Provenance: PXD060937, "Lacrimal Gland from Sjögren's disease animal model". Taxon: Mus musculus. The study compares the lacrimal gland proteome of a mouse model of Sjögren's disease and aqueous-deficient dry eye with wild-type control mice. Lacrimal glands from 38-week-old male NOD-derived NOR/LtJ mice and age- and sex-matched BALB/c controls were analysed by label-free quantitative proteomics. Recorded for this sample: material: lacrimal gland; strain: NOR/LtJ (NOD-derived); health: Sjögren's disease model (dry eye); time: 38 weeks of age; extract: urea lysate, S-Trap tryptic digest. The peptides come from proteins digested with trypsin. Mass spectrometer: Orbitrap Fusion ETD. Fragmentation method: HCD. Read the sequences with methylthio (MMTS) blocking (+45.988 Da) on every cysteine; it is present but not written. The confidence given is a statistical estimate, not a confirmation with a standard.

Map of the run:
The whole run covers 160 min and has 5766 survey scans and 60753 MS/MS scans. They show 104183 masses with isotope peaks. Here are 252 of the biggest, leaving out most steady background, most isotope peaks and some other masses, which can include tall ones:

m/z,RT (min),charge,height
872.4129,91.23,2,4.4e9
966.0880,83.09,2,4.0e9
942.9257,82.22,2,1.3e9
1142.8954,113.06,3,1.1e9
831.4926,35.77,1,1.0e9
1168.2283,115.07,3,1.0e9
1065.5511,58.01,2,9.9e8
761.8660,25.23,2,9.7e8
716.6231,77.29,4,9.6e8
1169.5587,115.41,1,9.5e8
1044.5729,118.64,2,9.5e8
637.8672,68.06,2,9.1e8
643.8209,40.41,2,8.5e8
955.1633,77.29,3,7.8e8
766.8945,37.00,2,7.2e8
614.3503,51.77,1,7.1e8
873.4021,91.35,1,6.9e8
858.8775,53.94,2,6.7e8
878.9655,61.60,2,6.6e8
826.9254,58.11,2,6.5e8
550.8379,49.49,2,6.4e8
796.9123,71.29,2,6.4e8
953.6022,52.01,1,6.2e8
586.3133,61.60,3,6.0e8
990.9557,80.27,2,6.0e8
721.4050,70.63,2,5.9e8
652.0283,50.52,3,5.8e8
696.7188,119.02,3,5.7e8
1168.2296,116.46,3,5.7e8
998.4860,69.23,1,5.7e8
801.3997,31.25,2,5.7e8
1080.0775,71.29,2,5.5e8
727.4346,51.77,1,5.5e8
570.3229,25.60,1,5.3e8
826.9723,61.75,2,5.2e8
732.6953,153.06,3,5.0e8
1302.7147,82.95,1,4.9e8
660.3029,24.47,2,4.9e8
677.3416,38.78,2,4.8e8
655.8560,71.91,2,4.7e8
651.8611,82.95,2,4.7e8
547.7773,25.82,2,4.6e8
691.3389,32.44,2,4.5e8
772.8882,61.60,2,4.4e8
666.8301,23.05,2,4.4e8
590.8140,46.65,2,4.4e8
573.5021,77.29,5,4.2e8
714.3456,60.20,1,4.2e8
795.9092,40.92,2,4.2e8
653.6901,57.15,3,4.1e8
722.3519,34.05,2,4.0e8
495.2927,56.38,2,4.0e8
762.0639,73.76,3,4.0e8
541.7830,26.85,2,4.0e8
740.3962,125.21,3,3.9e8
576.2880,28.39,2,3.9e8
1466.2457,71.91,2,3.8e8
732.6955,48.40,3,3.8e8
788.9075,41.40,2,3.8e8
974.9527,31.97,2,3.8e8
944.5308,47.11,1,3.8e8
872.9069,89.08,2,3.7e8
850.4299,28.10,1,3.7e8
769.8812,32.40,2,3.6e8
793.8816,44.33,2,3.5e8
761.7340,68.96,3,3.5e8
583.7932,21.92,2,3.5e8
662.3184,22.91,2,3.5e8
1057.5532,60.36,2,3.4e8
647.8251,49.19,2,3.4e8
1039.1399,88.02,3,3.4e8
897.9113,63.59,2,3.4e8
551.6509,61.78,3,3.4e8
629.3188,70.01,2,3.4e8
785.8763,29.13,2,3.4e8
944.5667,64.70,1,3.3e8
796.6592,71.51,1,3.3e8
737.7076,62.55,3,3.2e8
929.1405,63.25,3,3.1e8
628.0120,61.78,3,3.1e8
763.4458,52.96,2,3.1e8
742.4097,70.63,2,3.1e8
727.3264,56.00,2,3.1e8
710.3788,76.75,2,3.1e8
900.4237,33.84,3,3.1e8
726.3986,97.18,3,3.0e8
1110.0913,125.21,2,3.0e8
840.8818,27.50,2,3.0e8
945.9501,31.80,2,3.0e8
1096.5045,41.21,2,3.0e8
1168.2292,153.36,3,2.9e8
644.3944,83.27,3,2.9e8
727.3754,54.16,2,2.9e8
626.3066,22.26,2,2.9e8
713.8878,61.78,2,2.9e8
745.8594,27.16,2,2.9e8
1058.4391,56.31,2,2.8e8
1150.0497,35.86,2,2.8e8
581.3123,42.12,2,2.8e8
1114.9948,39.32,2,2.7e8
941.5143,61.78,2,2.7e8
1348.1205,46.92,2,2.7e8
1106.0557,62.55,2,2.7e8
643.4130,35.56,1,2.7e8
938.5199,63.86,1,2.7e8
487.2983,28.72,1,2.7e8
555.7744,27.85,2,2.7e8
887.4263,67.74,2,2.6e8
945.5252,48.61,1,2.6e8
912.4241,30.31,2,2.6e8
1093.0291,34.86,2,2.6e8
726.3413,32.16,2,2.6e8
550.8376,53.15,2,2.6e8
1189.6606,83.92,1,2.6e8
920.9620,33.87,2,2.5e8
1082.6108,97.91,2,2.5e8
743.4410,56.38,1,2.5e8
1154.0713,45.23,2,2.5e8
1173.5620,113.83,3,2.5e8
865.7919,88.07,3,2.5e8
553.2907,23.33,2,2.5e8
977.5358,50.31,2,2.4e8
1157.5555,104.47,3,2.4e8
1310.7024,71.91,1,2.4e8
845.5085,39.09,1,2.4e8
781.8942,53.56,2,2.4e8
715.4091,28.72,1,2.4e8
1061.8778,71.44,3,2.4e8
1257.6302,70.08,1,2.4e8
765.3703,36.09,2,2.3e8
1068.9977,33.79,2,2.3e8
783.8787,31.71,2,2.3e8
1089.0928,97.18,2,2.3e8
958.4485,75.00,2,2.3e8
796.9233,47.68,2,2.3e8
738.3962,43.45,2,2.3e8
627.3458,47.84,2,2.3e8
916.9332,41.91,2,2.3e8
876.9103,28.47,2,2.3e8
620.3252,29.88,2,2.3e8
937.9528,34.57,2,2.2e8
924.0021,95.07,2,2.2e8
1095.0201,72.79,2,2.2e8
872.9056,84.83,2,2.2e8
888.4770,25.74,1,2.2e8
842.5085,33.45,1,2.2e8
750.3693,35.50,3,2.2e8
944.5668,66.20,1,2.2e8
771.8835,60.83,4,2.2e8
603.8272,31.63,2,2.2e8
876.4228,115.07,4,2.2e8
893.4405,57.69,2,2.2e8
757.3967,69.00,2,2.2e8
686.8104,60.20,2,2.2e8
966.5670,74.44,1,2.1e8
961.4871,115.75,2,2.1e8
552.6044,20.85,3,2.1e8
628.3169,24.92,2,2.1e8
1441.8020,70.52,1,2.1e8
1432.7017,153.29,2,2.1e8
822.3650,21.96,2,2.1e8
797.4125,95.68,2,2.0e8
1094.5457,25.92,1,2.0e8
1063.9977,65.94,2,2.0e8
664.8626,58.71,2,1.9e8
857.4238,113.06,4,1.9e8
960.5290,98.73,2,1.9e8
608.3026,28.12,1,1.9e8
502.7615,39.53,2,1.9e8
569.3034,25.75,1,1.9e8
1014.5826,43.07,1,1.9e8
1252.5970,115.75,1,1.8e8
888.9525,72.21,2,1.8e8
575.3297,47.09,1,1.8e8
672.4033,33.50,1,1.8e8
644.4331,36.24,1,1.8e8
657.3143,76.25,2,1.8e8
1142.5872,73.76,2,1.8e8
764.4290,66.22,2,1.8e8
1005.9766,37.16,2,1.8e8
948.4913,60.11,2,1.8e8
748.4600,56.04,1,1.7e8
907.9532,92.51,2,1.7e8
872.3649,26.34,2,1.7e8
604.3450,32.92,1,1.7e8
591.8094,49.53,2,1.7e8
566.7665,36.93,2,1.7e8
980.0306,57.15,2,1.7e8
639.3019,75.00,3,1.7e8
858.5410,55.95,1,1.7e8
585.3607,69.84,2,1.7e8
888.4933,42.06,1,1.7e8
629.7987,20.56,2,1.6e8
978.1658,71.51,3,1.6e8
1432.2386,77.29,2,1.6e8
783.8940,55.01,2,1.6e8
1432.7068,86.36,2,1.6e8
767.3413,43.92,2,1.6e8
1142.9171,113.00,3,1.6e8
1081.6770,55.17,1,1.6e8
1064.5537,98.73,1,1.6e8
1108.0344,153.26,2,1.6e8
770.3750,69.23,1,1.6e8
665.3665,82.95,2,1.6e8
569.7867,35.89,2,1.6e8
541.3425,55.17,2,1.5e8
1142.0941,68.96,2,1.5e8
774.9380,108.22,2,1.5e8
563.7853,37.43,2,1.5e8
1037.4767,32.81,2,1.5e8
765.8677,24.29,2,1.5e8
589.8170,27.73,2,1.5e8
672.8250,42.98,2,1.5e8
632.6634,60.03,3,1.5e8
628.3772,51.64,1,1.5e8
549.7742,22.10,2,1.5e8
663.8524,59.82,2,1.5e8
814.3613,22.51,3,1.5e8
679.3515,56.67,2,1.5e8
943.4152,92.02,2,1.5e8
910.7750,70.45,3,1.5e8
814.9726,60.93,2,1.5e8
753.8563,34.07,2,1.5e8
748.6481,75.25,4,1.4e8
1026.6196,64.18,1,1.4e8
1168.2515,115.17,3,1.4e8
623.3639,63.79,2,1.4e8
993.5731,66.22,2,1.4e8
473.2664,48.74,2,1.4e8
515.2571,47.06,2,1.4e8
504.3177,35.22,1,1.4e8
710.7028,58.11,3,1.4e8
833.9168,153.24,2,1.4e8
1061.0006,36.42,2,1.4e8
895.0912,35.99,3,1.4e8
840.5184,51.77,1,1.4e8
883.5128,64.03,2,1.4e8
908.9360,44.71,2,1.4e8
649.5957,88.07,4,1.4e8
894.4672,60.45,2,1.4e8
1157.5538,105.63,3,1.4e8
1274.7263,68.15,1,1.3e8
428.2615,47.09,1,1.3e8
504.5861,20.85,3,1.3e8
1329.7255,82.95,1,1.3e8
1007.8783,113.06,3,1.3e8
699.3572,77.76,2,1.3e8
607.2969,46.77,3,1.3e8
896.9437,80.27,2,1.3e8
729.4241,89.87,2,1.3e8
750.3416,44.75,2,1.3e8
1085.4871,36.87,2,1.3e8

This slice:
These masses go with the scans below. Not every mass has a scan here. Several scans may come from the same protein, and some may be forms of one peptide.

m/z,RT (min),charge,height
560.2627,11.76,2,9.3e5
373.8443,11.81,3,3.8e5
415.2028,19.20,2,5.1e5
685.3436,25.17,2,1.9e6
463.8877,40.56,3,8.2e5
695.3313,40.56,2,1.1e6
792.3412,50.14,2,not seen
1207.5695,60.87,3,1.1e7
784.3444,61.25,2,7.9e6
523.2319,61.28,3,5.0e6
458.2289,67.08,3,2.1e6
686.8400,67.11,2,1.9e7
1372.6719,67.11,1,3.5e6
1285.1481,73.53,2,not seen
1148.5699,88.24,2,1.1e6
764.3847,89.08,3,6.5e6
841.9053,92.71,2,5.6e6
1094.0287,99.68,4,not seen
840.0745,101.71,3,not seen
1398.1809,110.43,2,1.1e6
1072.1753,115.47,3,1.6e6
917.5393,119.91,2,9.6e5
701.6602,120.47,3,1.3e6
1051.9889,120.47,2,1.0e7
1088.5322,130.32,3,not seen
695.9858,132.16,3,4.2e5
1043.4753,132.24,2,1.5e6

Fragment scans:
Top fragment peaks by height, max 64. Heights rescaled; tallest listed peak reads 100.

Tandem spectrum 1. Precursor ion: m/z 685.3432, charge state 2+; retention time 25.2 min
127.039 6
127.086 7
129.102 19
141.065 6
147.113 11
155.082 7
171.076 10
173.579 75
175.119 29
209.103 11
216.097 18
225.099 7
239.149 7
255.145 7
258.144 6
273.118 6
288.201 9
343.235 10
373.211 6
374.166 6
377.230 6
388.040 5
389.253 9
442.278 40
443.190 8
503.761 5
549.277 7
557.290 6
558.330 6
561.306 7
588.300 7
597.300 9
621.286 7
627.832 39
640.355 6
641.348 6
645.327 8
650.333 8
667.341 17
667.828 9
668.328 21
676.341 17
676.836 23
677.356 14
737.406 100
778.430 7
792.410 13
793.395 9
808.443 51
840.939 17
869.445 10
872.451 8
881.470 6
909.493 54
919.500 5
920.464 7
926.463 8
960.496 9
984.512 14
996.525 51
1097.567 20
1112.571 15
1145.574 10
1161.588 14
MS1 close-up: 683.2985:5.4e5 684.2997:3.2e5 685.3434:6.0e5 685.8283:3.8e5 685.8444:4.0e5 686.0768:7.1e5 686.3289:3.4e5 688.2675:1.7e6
Shortlist:
1. GTNTSTAPNHTLR, probability 99%
Source protein: E3 SUMO-protein ligase RanBP2 (Ranbp2, Q9ERU9)
Assignments: [(737.406, "y6"), (909.493, "y8"), (808.443, "y7"), (996.525, "y9"), (175.119, "y1"), (676.836, "parent-NH3++"), (1097.567, "y10"), (216.097, "internal TN"), (676.341, "parent-H2O++"), (389.253, "y3"), (597.300, "y11-H2O++"), (288.201, "y2"), (443.190, "b5-H2O"), (640.355, "y5"), (141.065, "b2-H2O"), (374.166, "b4"), (273.118, "b3")]

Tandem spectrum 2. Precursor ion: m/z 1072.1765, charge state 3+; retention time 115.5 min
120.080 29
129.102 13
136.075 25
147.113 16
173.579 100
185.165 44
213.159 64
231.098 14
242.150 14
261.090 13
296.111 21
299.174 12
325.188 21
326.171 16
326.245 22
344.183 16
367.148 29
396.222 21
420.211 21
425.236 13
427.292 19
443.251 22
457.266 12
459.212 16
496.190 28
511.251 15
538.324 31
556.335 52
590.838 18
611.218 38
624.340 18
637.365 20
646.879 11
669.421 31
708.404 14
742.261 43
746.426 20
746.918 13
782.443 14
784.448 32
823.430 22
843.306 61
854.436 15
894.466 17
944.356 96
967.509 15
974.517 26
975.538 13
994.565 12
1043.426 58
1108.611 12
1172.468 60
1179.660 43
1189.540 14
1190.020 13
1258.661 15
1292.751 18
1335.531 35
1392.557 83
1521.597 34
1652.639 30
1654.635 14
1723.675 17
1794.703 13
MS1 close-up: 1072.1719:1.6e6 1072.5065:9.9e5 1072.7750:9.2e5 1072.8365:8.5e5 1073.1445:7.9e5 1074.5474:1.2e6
Shortlist:
1. VIITEIDPINALQAAMEGYEVTTMDEACK, probability 99%
Source protein: Adenosylhomocysteinase (Ahcy, P50247)
Assignments: [(944.356, "y8"), (1392.557, "y12"), (213.159, "b2"), (843.306, "y7"), (1172.468, "y10"), (1043.426, "y9"), (556.335, "b5"), (185.165, "a2"), (742.261, "y6"), (1179.660, "b11"), (611.218, "y5"), (1335.531, "y11"), (1521.597, "y13"), (784.448, "b7"), (538.324, "b5-H2O"), (669.421, "b6"), (1652.639, "y14"), (367.148, "y3"), (496.190, "y4"), (136.075, "Imm-Y"), (326.245, "b3"), (396.222, "internal PINA"), (325.188, "internal PIN"), (296.111, "y2"), (637.365, "internal PINALQ"), (427.292, "b4"), (1292.751, "b12"), (1723.675, "y15"), (459.212, "internal TEID"), (344.183, "internal ITE"), (147.113, "y1"), (326.171, "internal IDP"), (242.150, "internal LQ"), (231.098, "internal TE"), (261.090, "internal ME"), (129.102, "y1-H2O"), (1794.703, "y16"), (457.266, "internal IITE"), (299.174, "internal INA")]

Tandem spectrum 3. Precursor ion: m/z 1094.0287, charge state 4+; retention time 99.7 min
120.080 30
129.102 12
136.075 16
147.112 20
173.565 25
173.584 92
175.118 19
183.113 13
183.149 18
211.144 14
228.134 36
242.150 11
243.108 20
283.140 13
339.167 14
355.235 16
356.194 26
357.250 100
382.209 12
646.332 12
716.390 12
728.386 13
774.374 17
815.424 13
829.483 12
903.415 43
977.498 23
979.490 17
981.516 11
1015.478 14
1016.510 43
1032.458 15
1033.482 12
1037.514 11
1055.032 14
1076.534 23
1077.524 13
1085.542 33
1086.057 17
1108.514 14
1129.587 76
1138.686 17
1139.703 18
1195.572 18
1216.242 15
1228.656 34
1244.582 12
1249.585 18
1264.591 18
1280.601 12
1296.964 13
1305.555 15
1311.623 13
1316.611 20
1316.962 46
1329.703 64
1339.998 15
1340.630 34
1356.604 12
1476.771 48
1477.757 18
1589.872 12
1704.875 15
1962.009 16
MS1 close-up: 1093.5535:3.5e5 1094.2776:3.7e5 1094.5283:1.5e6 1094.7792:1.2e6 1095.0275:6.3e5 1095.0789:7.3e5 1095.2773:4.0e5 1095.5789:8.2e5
Shortlist:
1. LNQATVTSNRPGLFYGQCSEICGSNHSFMPIVLEMVPLK, probability 90%
Source protein: Cytochrome c oxidase subunit 2 (Mtco2, P00405)
Assignments: [(357.250, "y3"), (228.134, "b2"), (120.080, "Imm-F"), (356.194, "b3"), (147.112, "y1"), (1249.585, "y33+++"), (1138.686, "y10"), (136.075, "Imm-Y"), (1015.478, "y18-H2O++"), (339.167, "b3-NH3"), (728.386, "b7"), (815.424, "b8"), (829.483, "y7"), (1033.482, "b19-H2O++"), (129.102, "y1-H2O"), (716.390, "y6")]

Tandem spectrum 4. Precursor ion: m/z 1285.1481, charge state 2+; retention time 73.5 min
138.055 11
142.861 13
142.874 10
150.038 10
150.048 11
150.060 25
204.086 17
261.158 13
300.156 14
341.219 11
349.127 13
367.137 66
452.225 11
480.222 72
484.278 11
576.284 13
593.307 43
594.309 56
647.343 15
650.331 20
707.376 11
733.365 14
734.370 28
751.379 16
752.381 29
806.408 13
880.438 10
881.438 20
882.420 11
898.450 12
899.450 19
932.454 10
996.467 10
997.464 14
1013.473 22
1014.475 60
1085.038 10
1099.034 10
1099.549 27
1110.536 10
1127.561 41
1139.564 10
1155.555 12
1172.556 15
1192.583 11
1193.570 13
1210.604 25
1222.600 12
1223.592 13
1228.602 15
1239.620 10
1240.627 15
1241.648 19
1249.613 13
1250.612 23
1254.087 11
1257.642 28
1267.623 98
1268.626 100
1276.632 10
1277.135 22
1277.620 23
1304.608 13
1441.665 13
Shortlist:
1. GIELAYLQQLHSQHEDWFINK, probability 85%
Source protein: Deoxyguanosine kinase, mitochondrial (Dguok, Q9QX60)
Assignments: [(1277.135, "parent-NH3++ isotope"), (647.343, "b6"), (300.156, "b3"), (261.158, "y2"), (707.376, "y5"), (484.278, "b5"), (1276.632, "parent-NH3++")]

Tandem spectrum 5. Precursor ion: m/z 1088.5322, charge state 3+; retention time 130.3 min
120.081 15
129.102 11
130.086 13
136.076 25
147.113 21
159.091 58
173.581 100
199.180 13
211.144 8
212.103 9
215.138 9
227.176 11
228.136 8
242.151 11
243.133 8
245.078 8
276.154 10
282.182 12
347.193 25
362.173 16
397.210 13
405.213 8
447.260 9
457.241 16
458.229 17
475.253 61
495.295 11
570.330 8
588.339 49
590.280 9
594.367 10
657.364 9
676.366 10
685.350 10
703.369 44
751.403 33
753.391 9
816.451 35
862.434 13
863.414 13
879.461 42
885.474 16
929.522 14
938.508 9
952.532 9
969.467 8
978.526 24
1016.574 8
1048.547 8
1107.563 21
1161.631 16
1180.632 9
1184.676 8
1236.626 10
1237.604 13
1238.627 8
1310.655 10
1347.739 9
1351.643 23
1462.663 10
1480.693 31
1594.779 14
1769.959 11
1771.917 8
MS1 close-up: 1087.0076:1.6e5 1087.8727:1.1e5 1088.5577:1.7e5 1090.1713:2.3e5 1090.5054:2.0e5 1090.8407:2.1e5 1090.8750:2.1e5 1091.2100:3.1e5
Shortlist:
1. ILDPTYILSYMSSWLEDEEVQYIQAEK, probability 99%
Source protein: Antiviral innate immune response receptor RIG-I (Rigi, Q6Q899)
Assignments: [(475.253, "y4"), (159.091, "Imm-W"), (588.339, "y5"), (703.369, "b6"), (879.461, "y7"), (816.451, "b7"), (751.403, "y6"), (1480.693, "y12"), (136.076, "Imm-Y"), (347.193, "y3"), (978.526, "y8"), (1351.643, "y11"), (1107.563, "y9"), (147.113, "y1"), (458.229, "y4-NH3"), (457.241, "y4-H2O"), (362.173, "internal PTY"), (1161.631, "b10-H2O"), (929.522, "b8"), (862.434, "y7-NH3"), (130.086, "y1-NH3"), (199.180, "a2"), (227.176, "b2"), (129.102, "y1-H2O"), (242.151, "internal IQ"), (1462.663, "y12-H2O"), (276.154, "y2"), (1236.626, "y10"), (1310.655, "b11"), (685.350, "b6-H2O"), (215.138, "internal LE-CO"), (570.330, "y5-H2O"), (245.078, "internal ED"), (405.213, "internal QYI"), (228.136, "internal VQ"), (1016.574, "b9"), (243.133, "internal LE")]

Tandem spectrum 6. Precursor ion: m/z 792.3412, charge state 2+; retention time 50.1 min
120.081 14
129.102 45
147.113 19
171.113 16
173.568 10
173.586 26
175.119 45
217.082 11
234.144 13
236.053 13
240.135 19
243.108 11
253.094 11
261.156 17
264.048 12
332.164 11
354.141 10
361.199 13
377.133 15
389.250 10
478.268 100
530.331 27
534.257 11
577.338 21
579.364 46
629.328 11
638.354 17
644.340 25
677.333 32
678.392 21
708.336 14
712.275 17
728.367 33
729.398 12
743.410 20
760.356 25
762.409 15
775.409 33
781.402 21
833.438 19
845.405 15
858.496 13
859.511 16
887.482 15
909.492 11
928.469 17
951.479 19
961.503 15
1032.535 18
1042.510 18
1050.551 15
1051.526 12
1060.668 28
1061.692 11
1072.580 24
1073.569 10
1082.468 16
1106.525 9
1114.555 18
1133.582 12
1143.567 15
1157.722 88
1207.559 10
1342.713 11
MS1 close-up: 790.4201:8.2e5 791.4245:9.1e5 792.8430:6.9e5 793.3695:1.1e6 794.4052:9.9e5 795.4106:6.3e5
Shortlist:
1. NCLTNFHGM[Oxidation]DLTR, probability 90%
Source protein: Small ribosomal subunit protein eS1 (Rps3a, P97351)
Assignments: [(175.119, "y1"), (644.340, "y6-CH4SO"), (781.402, "y7-CH4SO"), (1042.510, "y9-CH4SO"), (928.469, "y8-CH4SO"), (845.405, "y7"), (377.133, "b3"), (708.336, "y6"), (120.081, "Imm-F"), (236.053, "a2"), (264.048, "b2"), (389.250, "y3"), (1207.559, "y10"), (1106.525, "y9")]

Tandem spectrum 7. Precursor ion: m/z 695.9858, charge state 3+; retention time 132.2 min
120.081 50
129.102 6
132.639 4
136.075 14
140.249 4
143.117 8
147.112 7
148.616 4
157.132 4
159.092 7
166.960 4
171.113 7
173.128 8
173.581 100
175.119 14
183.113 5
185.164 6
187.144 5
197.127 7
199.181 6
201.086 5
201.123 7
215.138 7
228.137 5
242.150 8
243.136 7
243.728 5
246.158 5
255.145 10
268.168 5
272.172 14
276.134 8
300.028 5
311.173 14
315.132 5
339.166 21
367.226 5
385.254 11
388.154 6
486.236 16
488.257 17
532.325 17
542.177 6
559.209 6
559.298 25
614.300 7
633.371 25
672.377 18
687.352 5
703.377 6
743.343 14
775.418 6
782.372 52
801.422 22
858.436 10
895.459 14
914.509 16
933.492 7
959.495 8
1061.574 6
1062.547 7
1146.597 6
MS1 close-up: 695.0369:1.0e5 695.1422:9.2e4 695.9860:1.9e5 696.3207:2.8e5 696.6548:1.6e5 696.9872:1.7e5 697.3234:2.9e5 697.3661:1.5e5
Shortlist:
1. [Gln->pyro-Glu]-QNLFQEADDFLCTFLPR, probability 99%
Source protein: Proteasome activator complex subunit 2 (Psme2, P97372)
Assignments: [(782.372, "y6"), (120.081, "Imm-F"), (633.371, "y5"), (339.166, "b3"), (532.325, "y4"), (486.236, "b4"), (272.172, "y2"), (175.119, "y1"), (743.343, "b6"), (895.459, "y7"), (311.173, "a3"), (385.254, "y3"), (255.145, "y2-NH3"), (614.300, "b5")]

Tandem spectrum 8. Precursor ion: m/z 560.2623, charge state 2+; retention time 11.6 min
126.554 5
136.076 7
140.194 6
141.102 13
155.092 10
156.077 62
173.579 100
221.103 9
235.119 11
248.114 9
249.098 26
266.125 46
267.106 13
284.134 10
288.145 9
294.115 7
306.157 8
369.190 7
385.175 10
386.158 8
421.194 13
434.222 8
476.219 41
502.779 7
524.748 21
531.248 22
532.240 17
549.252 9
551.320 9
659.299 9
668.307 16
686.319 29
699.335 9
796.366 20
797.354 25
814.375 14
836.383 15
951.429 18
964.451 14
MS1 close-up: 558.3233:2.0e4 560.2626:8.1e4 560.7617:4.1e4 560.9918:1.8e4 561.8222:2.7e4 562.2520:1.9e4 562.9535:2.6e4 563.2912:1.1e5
Shortlist:
1. SVQQQDQMR, probability 90%
Source protein: Dipeptidylpeptidase 6 (Dpp6, D6RFR3)
Assignments: [(266.125, "y4-H2O++"), (686.319, "b6"), (797.354, "b7-NH3"), (531.248, "y4-H2O"), (796.366, "b7-H2O"), (668.307, "b6-H2O"), (814.375, "b7"), (659.299, "y5-H2O"), (549.252, "y4"), (434.222, "y3"), (306.157, "y2")]

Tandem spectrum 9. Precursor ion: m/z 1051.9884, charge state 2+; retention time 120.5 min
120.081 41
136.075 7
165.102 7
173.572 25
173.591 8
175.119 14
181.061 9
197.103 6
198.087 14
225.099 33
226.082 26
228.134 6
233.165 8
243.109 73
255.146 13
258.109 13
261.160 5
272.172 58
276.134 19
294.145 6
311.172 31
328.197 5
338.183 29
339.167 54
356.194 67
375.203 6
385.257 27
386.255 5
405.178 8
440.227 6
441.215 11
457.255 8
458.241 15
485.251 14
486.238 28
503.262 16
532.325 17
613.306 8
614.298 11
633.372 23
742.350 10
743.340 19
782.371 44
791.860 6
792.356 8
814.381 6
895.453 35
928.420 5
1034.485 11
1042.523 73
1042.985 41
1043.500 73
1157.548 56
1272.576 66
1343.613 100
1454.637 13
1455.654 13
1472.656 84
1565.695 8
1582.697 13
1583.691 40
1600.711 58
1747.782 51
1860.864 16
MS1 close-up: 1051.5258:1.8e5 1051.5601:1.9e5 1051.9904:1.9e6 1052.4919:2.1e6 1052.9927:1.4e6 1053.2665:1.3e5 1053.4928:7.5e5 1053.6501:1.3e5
Compared with scan 7, the neutral mass is about 17.03 Da heavier. The peaks in common include scan 7's y1, y2, y3, y4, y5, y6 and y7. Moved by the same mass: that scan's b3 to 356.194, b4 to 503.262.
Shortlist:
1. QNLFQEADDFLCTFLPR, probability 99%
Source protein: Proteasome activator complex subunit 2 (Psme2, P97372)
Assignments: [(1343.613, "y11"), (1472.656, "y12"), (1042.523, "y8"), (243.109, "b2"), (356.194, "b3"), (1272.576, "y10"), (1600.711, "y13"), (272.172, "y2"), (1157.548, "y9"), (339.167, "b3-NH3"), (1747.782, "y14"), (782.371, "y6"), (1042.985, "parent-H2O++"), (120.081, "Imm-F"), (1583.691, "y13-NH3"), (895.453, "y7"), (225.099, "b2-H2O"), (338.183, "b3-H2O"), (486.238, "b4-NH3"), (385.257, "y3"), (226.082, "b2-NH3"), (633.372, "y5"), (743.340, "b6-NH3"), (276.134, "internal FQ"), (532.325, "y4"), (503.262, "b4"), (1860.864, "y15"), (485.251, "b4-H2O"), (175.119, "y1"), (258.109, "internal QE"), (255.146, "y2-NH3"), (1582.697, "y13-H2O"), (1454.637, "y12-H2O"), (614.298, "b5-NH3"), (742.350, "b6-H2O"), (792.356, "y13-H2O++ isotope"), (233.165, "internal LF-CO"), (613.306, "b5-H2O"), (405.178, "internal FQE"), (228.134, "internal NL"), (791.860, "y13-H2O++"), (375.203, "internal NLF"), (814.381, "b7-NH3"), (261.160, "internal LF"), (328.197, "a3"), (928.420, "b8-H2O")]

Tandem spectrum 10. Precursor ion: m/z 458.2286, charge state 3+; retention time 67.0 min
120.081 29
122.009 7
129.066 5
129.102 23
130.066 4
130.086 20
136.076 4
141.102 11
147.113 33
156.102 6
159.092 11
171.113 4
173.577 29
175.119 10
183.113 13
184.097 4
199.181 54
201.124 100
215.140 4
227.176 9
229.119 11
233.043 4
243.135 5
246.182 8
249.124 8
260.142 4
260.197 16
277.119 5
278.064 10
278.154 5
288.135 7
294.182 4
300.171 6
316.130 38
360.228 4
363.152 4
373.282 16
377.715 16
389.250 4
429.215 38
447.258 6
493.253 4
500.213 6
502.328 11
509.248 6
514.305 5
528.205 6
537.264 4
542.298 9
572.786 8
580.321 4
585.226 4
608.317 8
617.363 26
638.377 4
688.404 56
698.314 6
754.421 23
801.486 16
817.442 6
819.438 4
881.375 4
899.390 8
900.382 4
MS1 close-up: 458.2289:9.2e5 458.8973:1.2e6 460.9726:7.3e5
Shortlist:
1. DLAGCIHGLSNVK, probability 99%
Source protein: Isocitrate dehydrogenase [NADP], mitochondrial (Idh2, P54071)
Assignments: [(201.124, "a2"), (147.113, "y1"), (617.363, "y6"), (754.421, "y7"), (129.102, "y1-H2O"), (130.086, "y1-NH3"), (377.715, "y7++"), (229.119, "b2"), (278.064, "internal AGC"), (572.786, "y11++"), (246.182, "y2"), (447.258, "y4"), (537.264, "y10++"), (360.228, "y3")]

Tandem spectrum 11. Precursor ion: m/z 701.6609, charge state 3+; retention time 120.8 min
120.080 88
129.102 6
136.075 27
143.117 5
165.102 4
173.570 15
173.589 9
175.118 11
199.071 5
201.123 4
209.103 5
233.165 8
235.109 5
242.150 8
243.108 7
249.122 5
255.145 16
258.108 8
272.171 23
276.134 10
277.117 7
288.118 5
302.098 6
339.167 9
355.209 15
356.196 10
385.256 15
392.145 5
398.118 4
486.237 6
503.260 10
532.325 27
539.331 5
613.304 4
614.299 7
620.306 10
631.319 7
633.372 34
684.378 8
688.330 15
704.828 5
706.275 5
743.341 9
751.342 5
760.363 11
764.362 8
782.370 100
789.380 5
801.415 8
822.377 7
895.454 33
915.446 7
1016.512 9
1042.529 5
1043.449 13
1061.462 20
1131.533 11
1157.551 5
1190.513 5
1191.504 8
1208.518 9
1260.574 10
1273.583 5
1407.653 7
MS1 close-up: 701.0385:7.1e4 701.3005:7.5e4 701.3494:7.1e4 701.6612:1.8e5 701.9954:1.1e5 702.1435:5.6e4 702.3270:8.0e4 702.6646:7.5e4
The same neutral mass as scan 9, in a different charge state and at about the same time. Shared peaks include scan 9's y2, y3, y4, y5, y6, y7, y8 and y9.
Shortlist:
1. QNLFQEADDFLCTFLPR, probability 99%
Source protein: Proteasome activator complex subunit 2 (Psme2, P97372)
Assignments: [(782.370, "y6"), (120.080, "Imm-F"), (633.372, "y5"), (895.454, "y7"), (532.325, "y4"), (272.171, "y2"), (1061.462, "b9"), (255.145, "y2-NH3"), (385.256, "y3"), (1043.449, "b9-H2O"), (760.363, "b6"), (175.118, "y1"), (503.260, "b4"), (276.134, "internal FQ"), (356.196, "b3"), (743.341, "b6-NH3"), (339.167, "b3-NH3"), (1208.518, "b10"), (764.362, "y6-H2O"), (258.108, "internal QE"), (1191.504, "b10-NH3"), (243.108, "b2"), (631.319, "b5"), (614.299, "b5-NH3"), (486.237, "b4-NH3"), (302.098, "internal ADD"), (1042.529, "y8"), (1190.513, "b10-H2O"), (1157.551, "y9"), (249.122, "internal TF"), (613.304, "b5-H2O"), (398.118, "internal CTF")]

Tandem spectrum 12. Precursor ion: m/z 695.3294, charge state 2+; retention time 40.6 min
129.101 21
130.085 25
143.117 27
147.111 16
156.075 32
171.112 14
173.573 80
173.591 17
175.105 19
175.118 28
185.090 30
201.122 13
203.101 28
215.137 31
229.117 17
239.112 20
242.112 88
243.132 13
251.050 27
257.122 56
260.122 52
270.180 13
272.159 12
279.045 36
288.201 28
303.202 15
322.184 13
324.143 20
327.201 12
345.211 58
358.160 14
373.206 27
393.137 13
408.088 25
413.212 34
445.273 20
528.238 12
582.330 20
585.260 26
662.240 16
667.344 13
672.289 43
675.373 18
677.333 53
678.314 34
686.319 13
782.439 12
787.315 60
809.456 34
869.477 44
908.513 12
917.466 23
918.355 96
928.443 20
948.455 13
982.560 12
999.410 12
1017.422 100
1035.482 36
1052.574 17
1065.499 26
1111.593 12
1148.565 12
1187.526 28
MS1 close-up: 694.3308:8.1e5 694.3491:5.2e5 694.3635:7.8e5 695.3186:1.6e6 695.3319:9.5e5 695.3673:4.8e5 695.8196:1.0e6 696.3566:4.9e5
Shortlist:
1. CEELSSLHGQLK, probability 90%
Source protein: Ribosome-binding protein 1 (Rrbp1, Q99PL5)
Assignments: [(869.477, "y8"), (279.045, "b2"), (251.050, "a2"), (408.088, "b3"), (130.085, "y1-NH3"), (129.101, "y1-H2O"), (582.330, "y5"), (445.273, "y4"), (147.111, "y1"), (686.319, "parent-H2O++"), (982.560, "y9"), (1111.593, "y10"), (782.439, "y7")]

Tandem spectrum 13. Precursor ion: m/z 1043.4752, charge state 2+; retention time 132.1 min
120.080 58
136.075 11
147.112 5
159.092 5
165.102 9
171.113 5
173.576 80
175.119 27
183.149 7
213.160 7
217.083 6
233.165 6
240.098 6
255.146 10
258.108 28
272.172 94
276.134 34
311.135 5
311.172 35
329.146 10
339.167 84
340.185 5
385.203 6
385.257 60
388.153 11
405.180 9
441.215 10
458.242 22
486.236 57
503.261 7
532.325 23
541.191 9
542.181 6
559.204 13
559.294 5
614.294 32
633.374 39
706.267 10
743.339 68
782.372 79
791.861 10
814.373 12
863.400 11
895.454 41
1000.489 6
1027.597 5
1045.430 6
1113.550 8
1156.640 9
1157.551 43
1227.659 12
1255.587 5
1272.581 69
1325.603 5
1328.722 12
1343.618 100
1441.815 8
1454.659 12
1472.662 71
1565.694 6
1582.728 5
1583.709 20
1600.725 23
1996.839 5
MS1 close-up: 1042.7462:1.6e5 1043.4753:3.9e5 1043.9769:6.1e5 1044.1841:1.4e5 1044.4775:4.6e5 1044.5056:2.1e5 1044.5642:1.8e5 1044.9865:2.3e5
Same neutral mass as scan 7, at another charge and at about the same time. Shared peaks include that scan's b6, y1, y2, y3, y4, y5, y6 and y7.
Shortlist:
1. [Gln->pyro-Glu]-QNLFQEADDFLCTFLPR, probability 99%
Source protein: Proteasome activator complex subunit 2 (Psme2, P97372)
Assignments: [(1343.618, "y11"), (272.172, "y2"), (339.167, "b3"), (782.372, "y6"), (1472.662, "y12"), (1272.581, "y10"), (743.339, "b6"), (385.257, "y3"), (120.080, "Imm-F"), (486.236, "b4"), (1157.551, "y9"), (895.454, "y7"), (633.374, "y5"), (311.172, "a3"), (276.134, "internal FQ"), (614.294, "b5"), (258.108, "internal QE"), (175.119, "y1"), (1600.725, "y13"), (532.325, "y4"), (458.242, "a4"), (1454.659, "y12-H2O"), (814.373, "b7"), (329.146, "internal QEA"), (255.146, "y2-NH3"), (791.861, "y13-H2O++"), (405.180, "internal FQE"), (503.261, "internal NLFQ"), (240.098, "internal QE-H2O"), (311.135, "internal QEA-H2O"), (1325.603, "y11-H2O")]

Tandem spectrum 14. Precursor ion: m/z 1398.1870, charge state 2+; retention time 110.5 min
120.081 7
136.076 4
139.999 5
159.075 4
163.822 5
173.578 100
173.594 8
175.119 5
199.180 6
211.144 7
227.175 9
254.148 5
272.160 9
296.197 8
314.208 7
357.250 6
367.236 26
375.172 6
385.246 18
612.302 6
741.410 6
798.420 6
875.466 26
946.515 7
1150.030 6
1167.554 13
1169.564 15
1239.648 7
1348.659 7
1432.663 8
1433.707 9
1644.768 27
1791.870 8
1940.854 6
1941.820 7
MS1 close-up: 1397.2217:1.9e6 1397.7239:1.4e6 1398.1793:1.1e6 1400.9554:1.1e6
Shortlist:
1. LLSAIPLFCFPDGNEWAPLTEYPR, probability 90%
Source protein: DENN domain-containing protein 2D (Dennd2d, Q91VV4)
Assignments: [(1644.768, "y14"), (875.466, "y7"), (367.236, "b4-H2O"), (385.246, "b4"), (272.160, "internal LSA"), (227.175, "b2"), (1432.663, "y12"), (296.197, "b3-H2O"), (211.144, "internal IP"), (120.081, "Imm-F"), (946.515, "y8"), (314.208, "b3"), (1940.854, "y16"), (357.250, "a4"), (199.180, "a2"), (175.119, "y1"), (254.148, "internal LSA-H2O"), (159.075, "internal SA"), (136.076, "Imm-Y")]

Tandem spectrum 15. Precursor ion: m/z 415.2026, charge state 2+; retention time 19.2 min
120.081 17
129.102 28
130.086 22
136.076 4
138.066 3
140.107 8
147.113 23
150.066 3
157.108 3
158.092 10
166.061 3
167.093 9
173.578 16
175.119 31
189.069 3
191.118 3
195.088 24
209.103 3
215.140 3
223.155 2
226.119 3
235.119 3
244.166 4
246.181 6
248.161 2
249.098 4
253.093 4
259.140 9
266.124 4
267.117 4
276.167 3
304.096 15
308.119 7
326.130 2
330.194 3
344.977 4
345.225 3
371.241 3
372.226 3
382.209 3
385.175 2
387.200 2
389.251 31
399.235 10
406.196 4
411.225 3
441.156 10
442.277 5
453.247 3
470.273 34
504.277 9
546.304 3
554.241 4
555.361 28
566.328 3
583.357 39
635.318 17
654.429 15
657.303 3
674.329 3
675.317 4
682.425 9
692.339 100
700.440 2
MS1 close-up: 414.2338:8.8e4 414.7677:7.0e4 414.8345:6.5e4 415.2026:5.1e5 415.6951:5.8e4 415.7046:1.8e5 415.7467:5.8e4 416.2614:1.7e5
Shortlist:
1. HGMDLTR, probability 99%
Source protein: Small ribosomal subunit protein eS1 (Rps3a, P97351)
Assignments: [(692.339, "y6"), (389.251, "y3"), (175.119, "y1"), (195.088, "b2"), (635.318, "y5"), (304.096, "internal GMD"), (441.156, "b4"), (158.092, "y1-NH3"), (259.140, "y2-NH3"), (504.277, "y4"), (167.093, "a2"), (308.119, "b3-H2O"), (675.317, "y6-NH3"), (554.241, "b5"), (406.196, "parent-H2O++"), (276.167, "y2"), (189.069, "internal GM"), (372.226, "y3-NH3"), (371.241, "y3-H2O"), (674.329, "y6-H2O"), (215.140, "internal LT"), (157.108, "y1-H2O"), (326.130, "b3")]

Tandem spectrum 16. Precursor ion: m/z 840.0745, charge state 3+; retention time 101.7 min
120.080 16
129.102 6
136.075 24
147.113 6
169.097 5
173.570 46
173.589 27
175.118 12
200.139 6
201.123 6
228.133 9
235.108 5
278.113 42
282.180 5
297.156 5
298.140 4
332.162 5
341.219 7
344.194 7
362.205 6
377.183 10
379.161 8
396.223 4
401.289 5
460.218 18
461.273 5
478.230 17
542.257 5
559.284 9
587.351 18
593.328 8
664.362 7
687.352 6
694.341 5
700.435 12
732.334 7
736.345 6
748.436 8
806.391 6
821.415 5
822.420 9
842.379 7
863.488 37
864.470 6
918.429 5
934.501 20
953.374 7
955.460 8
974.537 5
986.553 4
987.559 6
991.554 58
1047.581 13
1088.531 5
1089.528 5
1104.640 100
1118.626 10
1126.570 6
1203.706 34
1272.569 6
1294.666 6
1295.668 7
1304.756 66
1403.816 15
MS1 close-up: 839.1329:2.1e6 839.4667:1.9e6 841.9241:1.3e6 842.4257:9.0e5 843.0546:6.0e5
Shortlist: no peptide assigned
Part of the spectrum fits: YNVTVIQYIGELLR/2 at m/z 840.97, with y1 175.118, b2 278.113, b3 377.183, y3 401.289, b4 478.230, y5 587.351, y6 700.435, y8 991.554, y9 1104.640, y10 1203.706, y11 1304.756

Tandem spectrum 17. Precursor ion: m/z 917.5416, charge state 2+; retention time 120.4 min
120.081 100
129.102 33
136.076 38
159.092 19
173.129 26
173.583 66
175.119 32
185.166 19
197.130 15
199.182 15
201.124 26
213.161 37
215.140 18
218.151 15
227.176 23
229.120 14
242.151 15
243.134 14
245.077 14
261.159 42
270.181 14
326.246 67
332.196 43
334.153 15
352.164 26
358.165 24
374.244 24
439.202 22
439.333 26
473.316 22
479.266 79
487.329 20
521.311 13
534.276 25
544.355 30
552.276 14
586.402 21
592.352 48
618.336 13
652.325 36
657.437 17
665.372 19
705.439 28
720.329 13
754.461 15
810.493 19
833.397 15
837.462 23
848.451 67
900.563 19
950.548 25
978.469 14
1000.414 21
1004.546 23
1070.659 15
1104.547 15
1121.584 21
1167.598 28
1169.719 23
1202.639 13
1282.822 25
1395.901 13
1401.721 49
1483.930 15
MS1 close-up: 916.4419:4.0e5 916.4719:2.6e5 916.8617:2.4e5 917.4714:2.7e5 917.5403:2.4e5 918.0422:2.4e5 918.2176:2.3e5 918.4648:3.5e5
Shortlist:
1. DVHSLLVDLELLLGVAK, probability 99%
Source protein: Alpha-mannosidase 2C1 (Man2c1, Q91W89)
Assignments: [(129.102, "y1-H2O"), (201.124, "y2-NH3"), (352.164, "b3"), (534.276, "b5-H2O"), (1282.822, "y12"), (374.244, "y4"), (1169.719, "y11"), (439.202, "b4"), (1121.584, "b10"), (487.329, "y5"), (810.493, "y15++"), (665.372, "b6"), (1070.659, "y10"), (334.153, "b3-H2O"), (218.151, "y2"), (552.276, "b5"), (1395.901, "y13")]

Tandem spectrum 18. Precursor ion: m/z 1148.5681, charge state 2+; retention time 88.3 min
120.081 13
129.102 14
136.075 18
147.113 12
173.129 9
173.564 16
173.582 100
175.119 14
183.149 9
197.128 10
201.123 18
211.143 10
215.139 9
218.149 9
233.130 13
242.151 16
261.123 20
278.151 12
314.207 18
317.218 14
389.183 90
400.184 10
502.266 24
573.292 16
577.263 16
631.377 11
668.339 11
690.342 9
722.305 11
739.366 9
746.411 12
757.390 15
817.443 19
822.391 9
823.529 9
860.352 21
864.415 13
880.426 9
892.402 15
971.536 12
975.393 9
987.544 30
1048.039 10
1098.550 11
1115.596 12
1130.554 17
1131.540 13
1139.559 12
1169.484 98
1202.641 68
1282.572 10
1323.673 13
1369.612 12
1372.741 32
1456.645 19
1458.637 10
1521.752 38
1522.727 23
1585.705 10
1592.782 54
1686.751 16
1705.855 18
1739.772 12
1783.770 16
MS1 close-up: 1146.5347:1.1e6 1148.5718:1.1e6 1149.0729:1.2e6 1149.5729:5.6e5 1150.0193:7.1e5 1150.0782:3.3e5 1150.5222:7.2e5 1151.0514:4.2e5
Shortlist:
1. TTPYQIACGISQGLADNTVVAK, probability 99%
Source protein: Threonine--tRNA ligase 1, cytoplasmic (Tars1, Q9D0R2)
Assignments: [(389.183, "internal PYQ"), (1202.641, "y12"), (1592.782, "y16"), (1521.752, "y15"), (1372.741, "y14"), (987.544, "y10"), (502.266, "internal PYQI"), (817.443, "y8"), (136.075, "Imm-Y"), (201.123, "y2-NH3"), (1705.855, "y17"), (242.151, "internal GLA"), (757.390, "b7-H2O"), (129.102, "y1-H2O"), (317.218, "y3"), (147.113, "y1"), (746.411, "y7"), (1115.596, "y11"), (1139.559, "parent-H2O++"), (631.377, "y6"), (218.149, "y2")]

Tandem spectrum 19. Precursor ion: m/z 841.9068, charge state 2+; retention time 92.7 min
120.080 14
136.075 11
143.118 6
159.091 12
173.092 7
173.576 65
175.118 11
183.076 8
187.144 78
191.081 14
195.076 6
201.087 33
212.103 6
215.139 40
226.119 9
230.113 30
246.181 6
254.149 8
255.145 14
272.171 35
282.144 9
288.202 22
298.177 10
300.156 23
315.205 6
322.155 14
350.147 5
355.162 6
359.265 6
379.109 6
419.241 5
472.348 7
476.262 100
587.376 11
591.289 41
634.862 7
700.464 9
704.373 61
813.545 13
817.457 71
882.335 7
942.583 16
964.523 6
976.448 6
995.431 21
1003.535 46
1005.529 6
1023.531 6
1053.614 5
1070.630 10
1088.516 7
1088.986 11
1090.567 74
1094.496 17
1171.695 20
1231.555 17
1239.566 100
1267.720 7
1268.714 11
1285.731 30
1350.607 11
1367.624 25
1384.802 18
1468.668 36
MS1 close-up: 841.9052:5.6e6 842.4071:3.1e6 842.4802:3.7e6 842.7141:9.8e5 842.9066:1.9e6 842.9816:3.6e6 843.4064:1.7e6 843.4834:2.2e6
Shortlist:
1. TLTQCSWLLDGFPR, probability 99%
Source protein: GTP:AMP phosphotransferase AK3, mitochondrial (Ak3, Q9WTP7)
Assignments: [(476.262, "y4"), (1239.566, "y10"), (187.144, "a2"), (1090.567, "y9"), (817.457, "y7"), (704.373, "y6"), (1003.535, "y8"), (591.289, "y5"), (215.139, "b2"), (1468.668, "y12"), (272.171, "y2"), (230.113, "internal TQ"), (1367.624, "y11"), (120.080, "Imm-F"), (255.145, "y2-NH3"), (159.091, "Imm-W"), (1350.607, "y11-NH3"), (175.118, "y1"), (298.177, "b3-H2O"), (212.103, "internal TQ-H2O"), (379.109, "internal TQC"), (419.241, "y3")]
Apparently also in the isolation window: EAVVNTQELLDLLVK/2 at m/z 842.48, with b2 201.087, y2 246.181, b3 300.156, y3 359.265, y4 472.348, y5 587.376, y6 700.464, y7 813.545, y8 942.583, y10 1171.695, y11 1285.731, y12 1384.802

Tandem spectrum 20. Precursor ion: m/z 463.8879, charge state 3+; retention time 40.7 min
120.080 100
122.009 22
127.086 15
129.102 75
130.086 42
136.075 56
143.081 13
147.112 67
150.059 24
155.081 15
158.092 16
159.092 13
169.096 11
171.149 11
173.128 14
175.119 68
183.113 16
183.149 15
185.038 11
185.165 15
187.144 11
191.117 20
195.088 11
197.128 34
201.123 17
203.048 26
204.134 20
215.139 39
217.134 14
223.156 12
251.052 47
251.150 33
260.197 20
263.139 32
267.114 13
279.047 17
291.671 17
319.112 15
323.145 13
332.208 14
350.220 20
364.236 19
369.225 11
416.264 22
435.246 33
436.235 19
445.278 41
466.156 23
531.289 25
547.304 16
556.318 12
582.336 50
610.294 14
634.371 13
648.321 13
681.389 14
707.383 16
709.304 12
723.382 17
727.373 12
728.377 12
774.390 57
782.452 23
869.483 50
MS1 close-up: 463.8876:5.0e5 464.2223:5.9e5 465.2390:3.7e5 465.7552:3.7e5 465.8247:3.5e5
The same neutral mass as scan 12, in a different charge state and at about the same time. The peaks in common include scan 12's b2, y1, y4, y5, y7 and y8.
Shortlist:
1. CEELSSLHGQLK, probability 99%
Source protein: Ribosome-binding protein 1 (Rrbp1, Q99PL5)
Assignments: [(129.102, "y1-H2O"), (147.112, "y1"), (869.483, "y8"), (582.336, "y5"), (251.052, "a2"), (130.086, "y1-NH3"), (445.278, "y4"), (435.246, "y8++"), (782.452, "y7"), (122.009, "a1"), (260.197, "y2"), (291.671, "y5++"), (279.047, "b2"), (547.304, "y10-H2O++"), (323.145, "internal HGQ")]

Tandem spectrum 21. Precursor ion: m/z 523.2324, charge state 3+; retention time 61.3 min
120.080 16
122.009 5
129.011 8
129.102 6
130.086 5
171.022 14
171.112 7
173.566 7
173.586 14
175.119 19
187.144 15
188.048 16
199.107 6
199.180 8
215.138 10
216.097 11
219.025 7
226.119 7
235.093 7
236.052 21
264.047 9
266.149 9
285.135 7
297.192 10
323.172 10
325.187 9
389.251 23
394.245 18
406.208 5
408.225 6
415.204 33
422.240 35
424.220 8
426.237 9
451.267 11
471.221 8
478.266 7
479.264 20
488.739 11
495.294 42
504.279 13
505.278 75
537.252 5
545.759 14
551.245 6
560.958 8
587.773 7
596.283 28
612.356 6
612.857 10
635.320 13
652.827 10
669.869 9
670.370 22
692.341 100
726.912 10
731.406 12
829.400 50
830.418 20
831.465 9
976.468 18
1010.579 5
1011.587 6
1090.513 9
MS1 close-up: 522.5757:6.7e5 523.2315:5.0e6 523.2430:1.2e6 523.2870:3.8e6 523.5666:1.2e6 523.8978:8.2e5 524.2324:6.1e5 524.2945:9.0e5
Compared with scan 6, the neutral mass is about 15.99 Da lighter. The peaks in common include that scan's b2, y1 and y3. Shifted by that mass: that scan's y6 to 692.341, y7 to 829.400, y9 to 1090.513.
Shortlist:
1. NCLTNFHGMDLTR, probability 99%
Source protein: Small ribosomal subunit protein eS1 (Rps3a, P97351)
Assignments: [(692.341, "y6"), (829.400, "y7"), (415.204, "y7++"), (596.283, "y10++"), (389.251, "y3"), (236.052, "a2"), (175.119, "y1"), (976.468, "y8"), (120.080, "Imm-F"), (187.144, "internal LT-CO"), (545.759, "y9++"), (635.320, "y5"), (504.279, "y4"), (488.739, "y8++"), (216.097, "internal TN"), (215.138, "internal LT"), (652.827, "y11++"), (1090.513, "y9"), (264.047, "b2"), (587.773, "y10-NH3++"), (285.135, "internal FH")]

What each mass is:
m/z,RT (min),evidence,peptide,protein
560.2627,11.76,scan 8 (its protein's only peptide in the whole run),SVQQQDQMR,Dpp6 (rests on one peptide)
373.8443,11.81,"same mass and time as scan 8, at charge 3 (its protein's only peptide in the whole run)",SVQQQDQMR,Dpp6 (rests on one peptide)
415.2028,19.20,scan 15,HGMDLTR,Rps3a
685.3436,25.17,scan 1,GTNTSTAPNHTLR,Ranbp2
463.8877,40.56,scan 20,CEELSSLHGQLK,Rrbp1
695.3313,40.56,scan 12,CEELSSLHGQLK,Rrbp1
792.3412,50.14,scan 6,NCLTNFHGM[Oxidation]DLTR,Rps3a
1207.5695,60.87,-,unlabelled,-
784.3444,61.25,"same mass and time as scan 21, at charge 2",NCLTNFHGMDLTR,Rps3a
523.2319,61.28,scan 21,NCLTNFHGMDLTR,Rps3a
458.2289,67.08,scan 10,DLAGCIHGLSNVK,Idh2
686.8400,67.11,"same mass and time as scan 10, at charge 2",DLAGCIHGLSNVK,Idh2
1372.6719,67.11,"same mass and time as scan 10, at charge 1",DLAGCIHGLSNVK,Idh2
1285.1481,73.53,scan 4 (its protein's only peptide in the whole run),GIELAYLQQLHSQHEDWFINK,Dguok (rests on one peptide)
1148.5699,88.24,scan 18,TTPYQIACGISQGLADNTVVAK,Tars1
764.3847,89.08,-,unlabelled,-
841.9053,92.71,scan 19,TLTQCSWLLDGFPR,Ak3
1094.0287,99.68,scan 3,LNQATVTSNRPGLFYGQCSEICGSNHSFMPIVLEMVPLK,Mtco2
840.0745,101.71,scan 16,unlabelled,-
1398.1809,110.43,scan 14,LLSAIPLFCFPDGNEWAPLTEYPR,Dennd2d
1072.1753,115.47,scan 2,VIITEIDPINALQAAMEGYEVTTMDEACK,Ahcy
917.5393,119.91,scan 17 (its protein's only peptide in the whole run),DVHSLLVDLELLLGVAK,Man2c1 (rests on one peptide)
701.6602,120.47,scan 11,QNLFQEADDFLCTFLPR,Psme2
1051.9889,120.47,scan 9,QNLFQEADDFLCTFLPR,Psme2
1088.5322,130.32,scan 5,ILDPTYILSYMSSWLEDEEVQYIQAEK,Rigi
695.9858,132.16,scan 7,[Gln->pyro-Glu]-QNLFQEADDFLCTFLPR,Psme2
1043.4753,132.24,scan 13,[Gln->pyro-Glu]-QNLFQEADDFLCTFLPR,Psme2

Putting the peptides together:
- Scans 6, 15 and 21: 2 peptides of Small ribosomal subunit protein eS1 (Rps3a, P97351). These scans cover residues 95-107 of its 264 residues.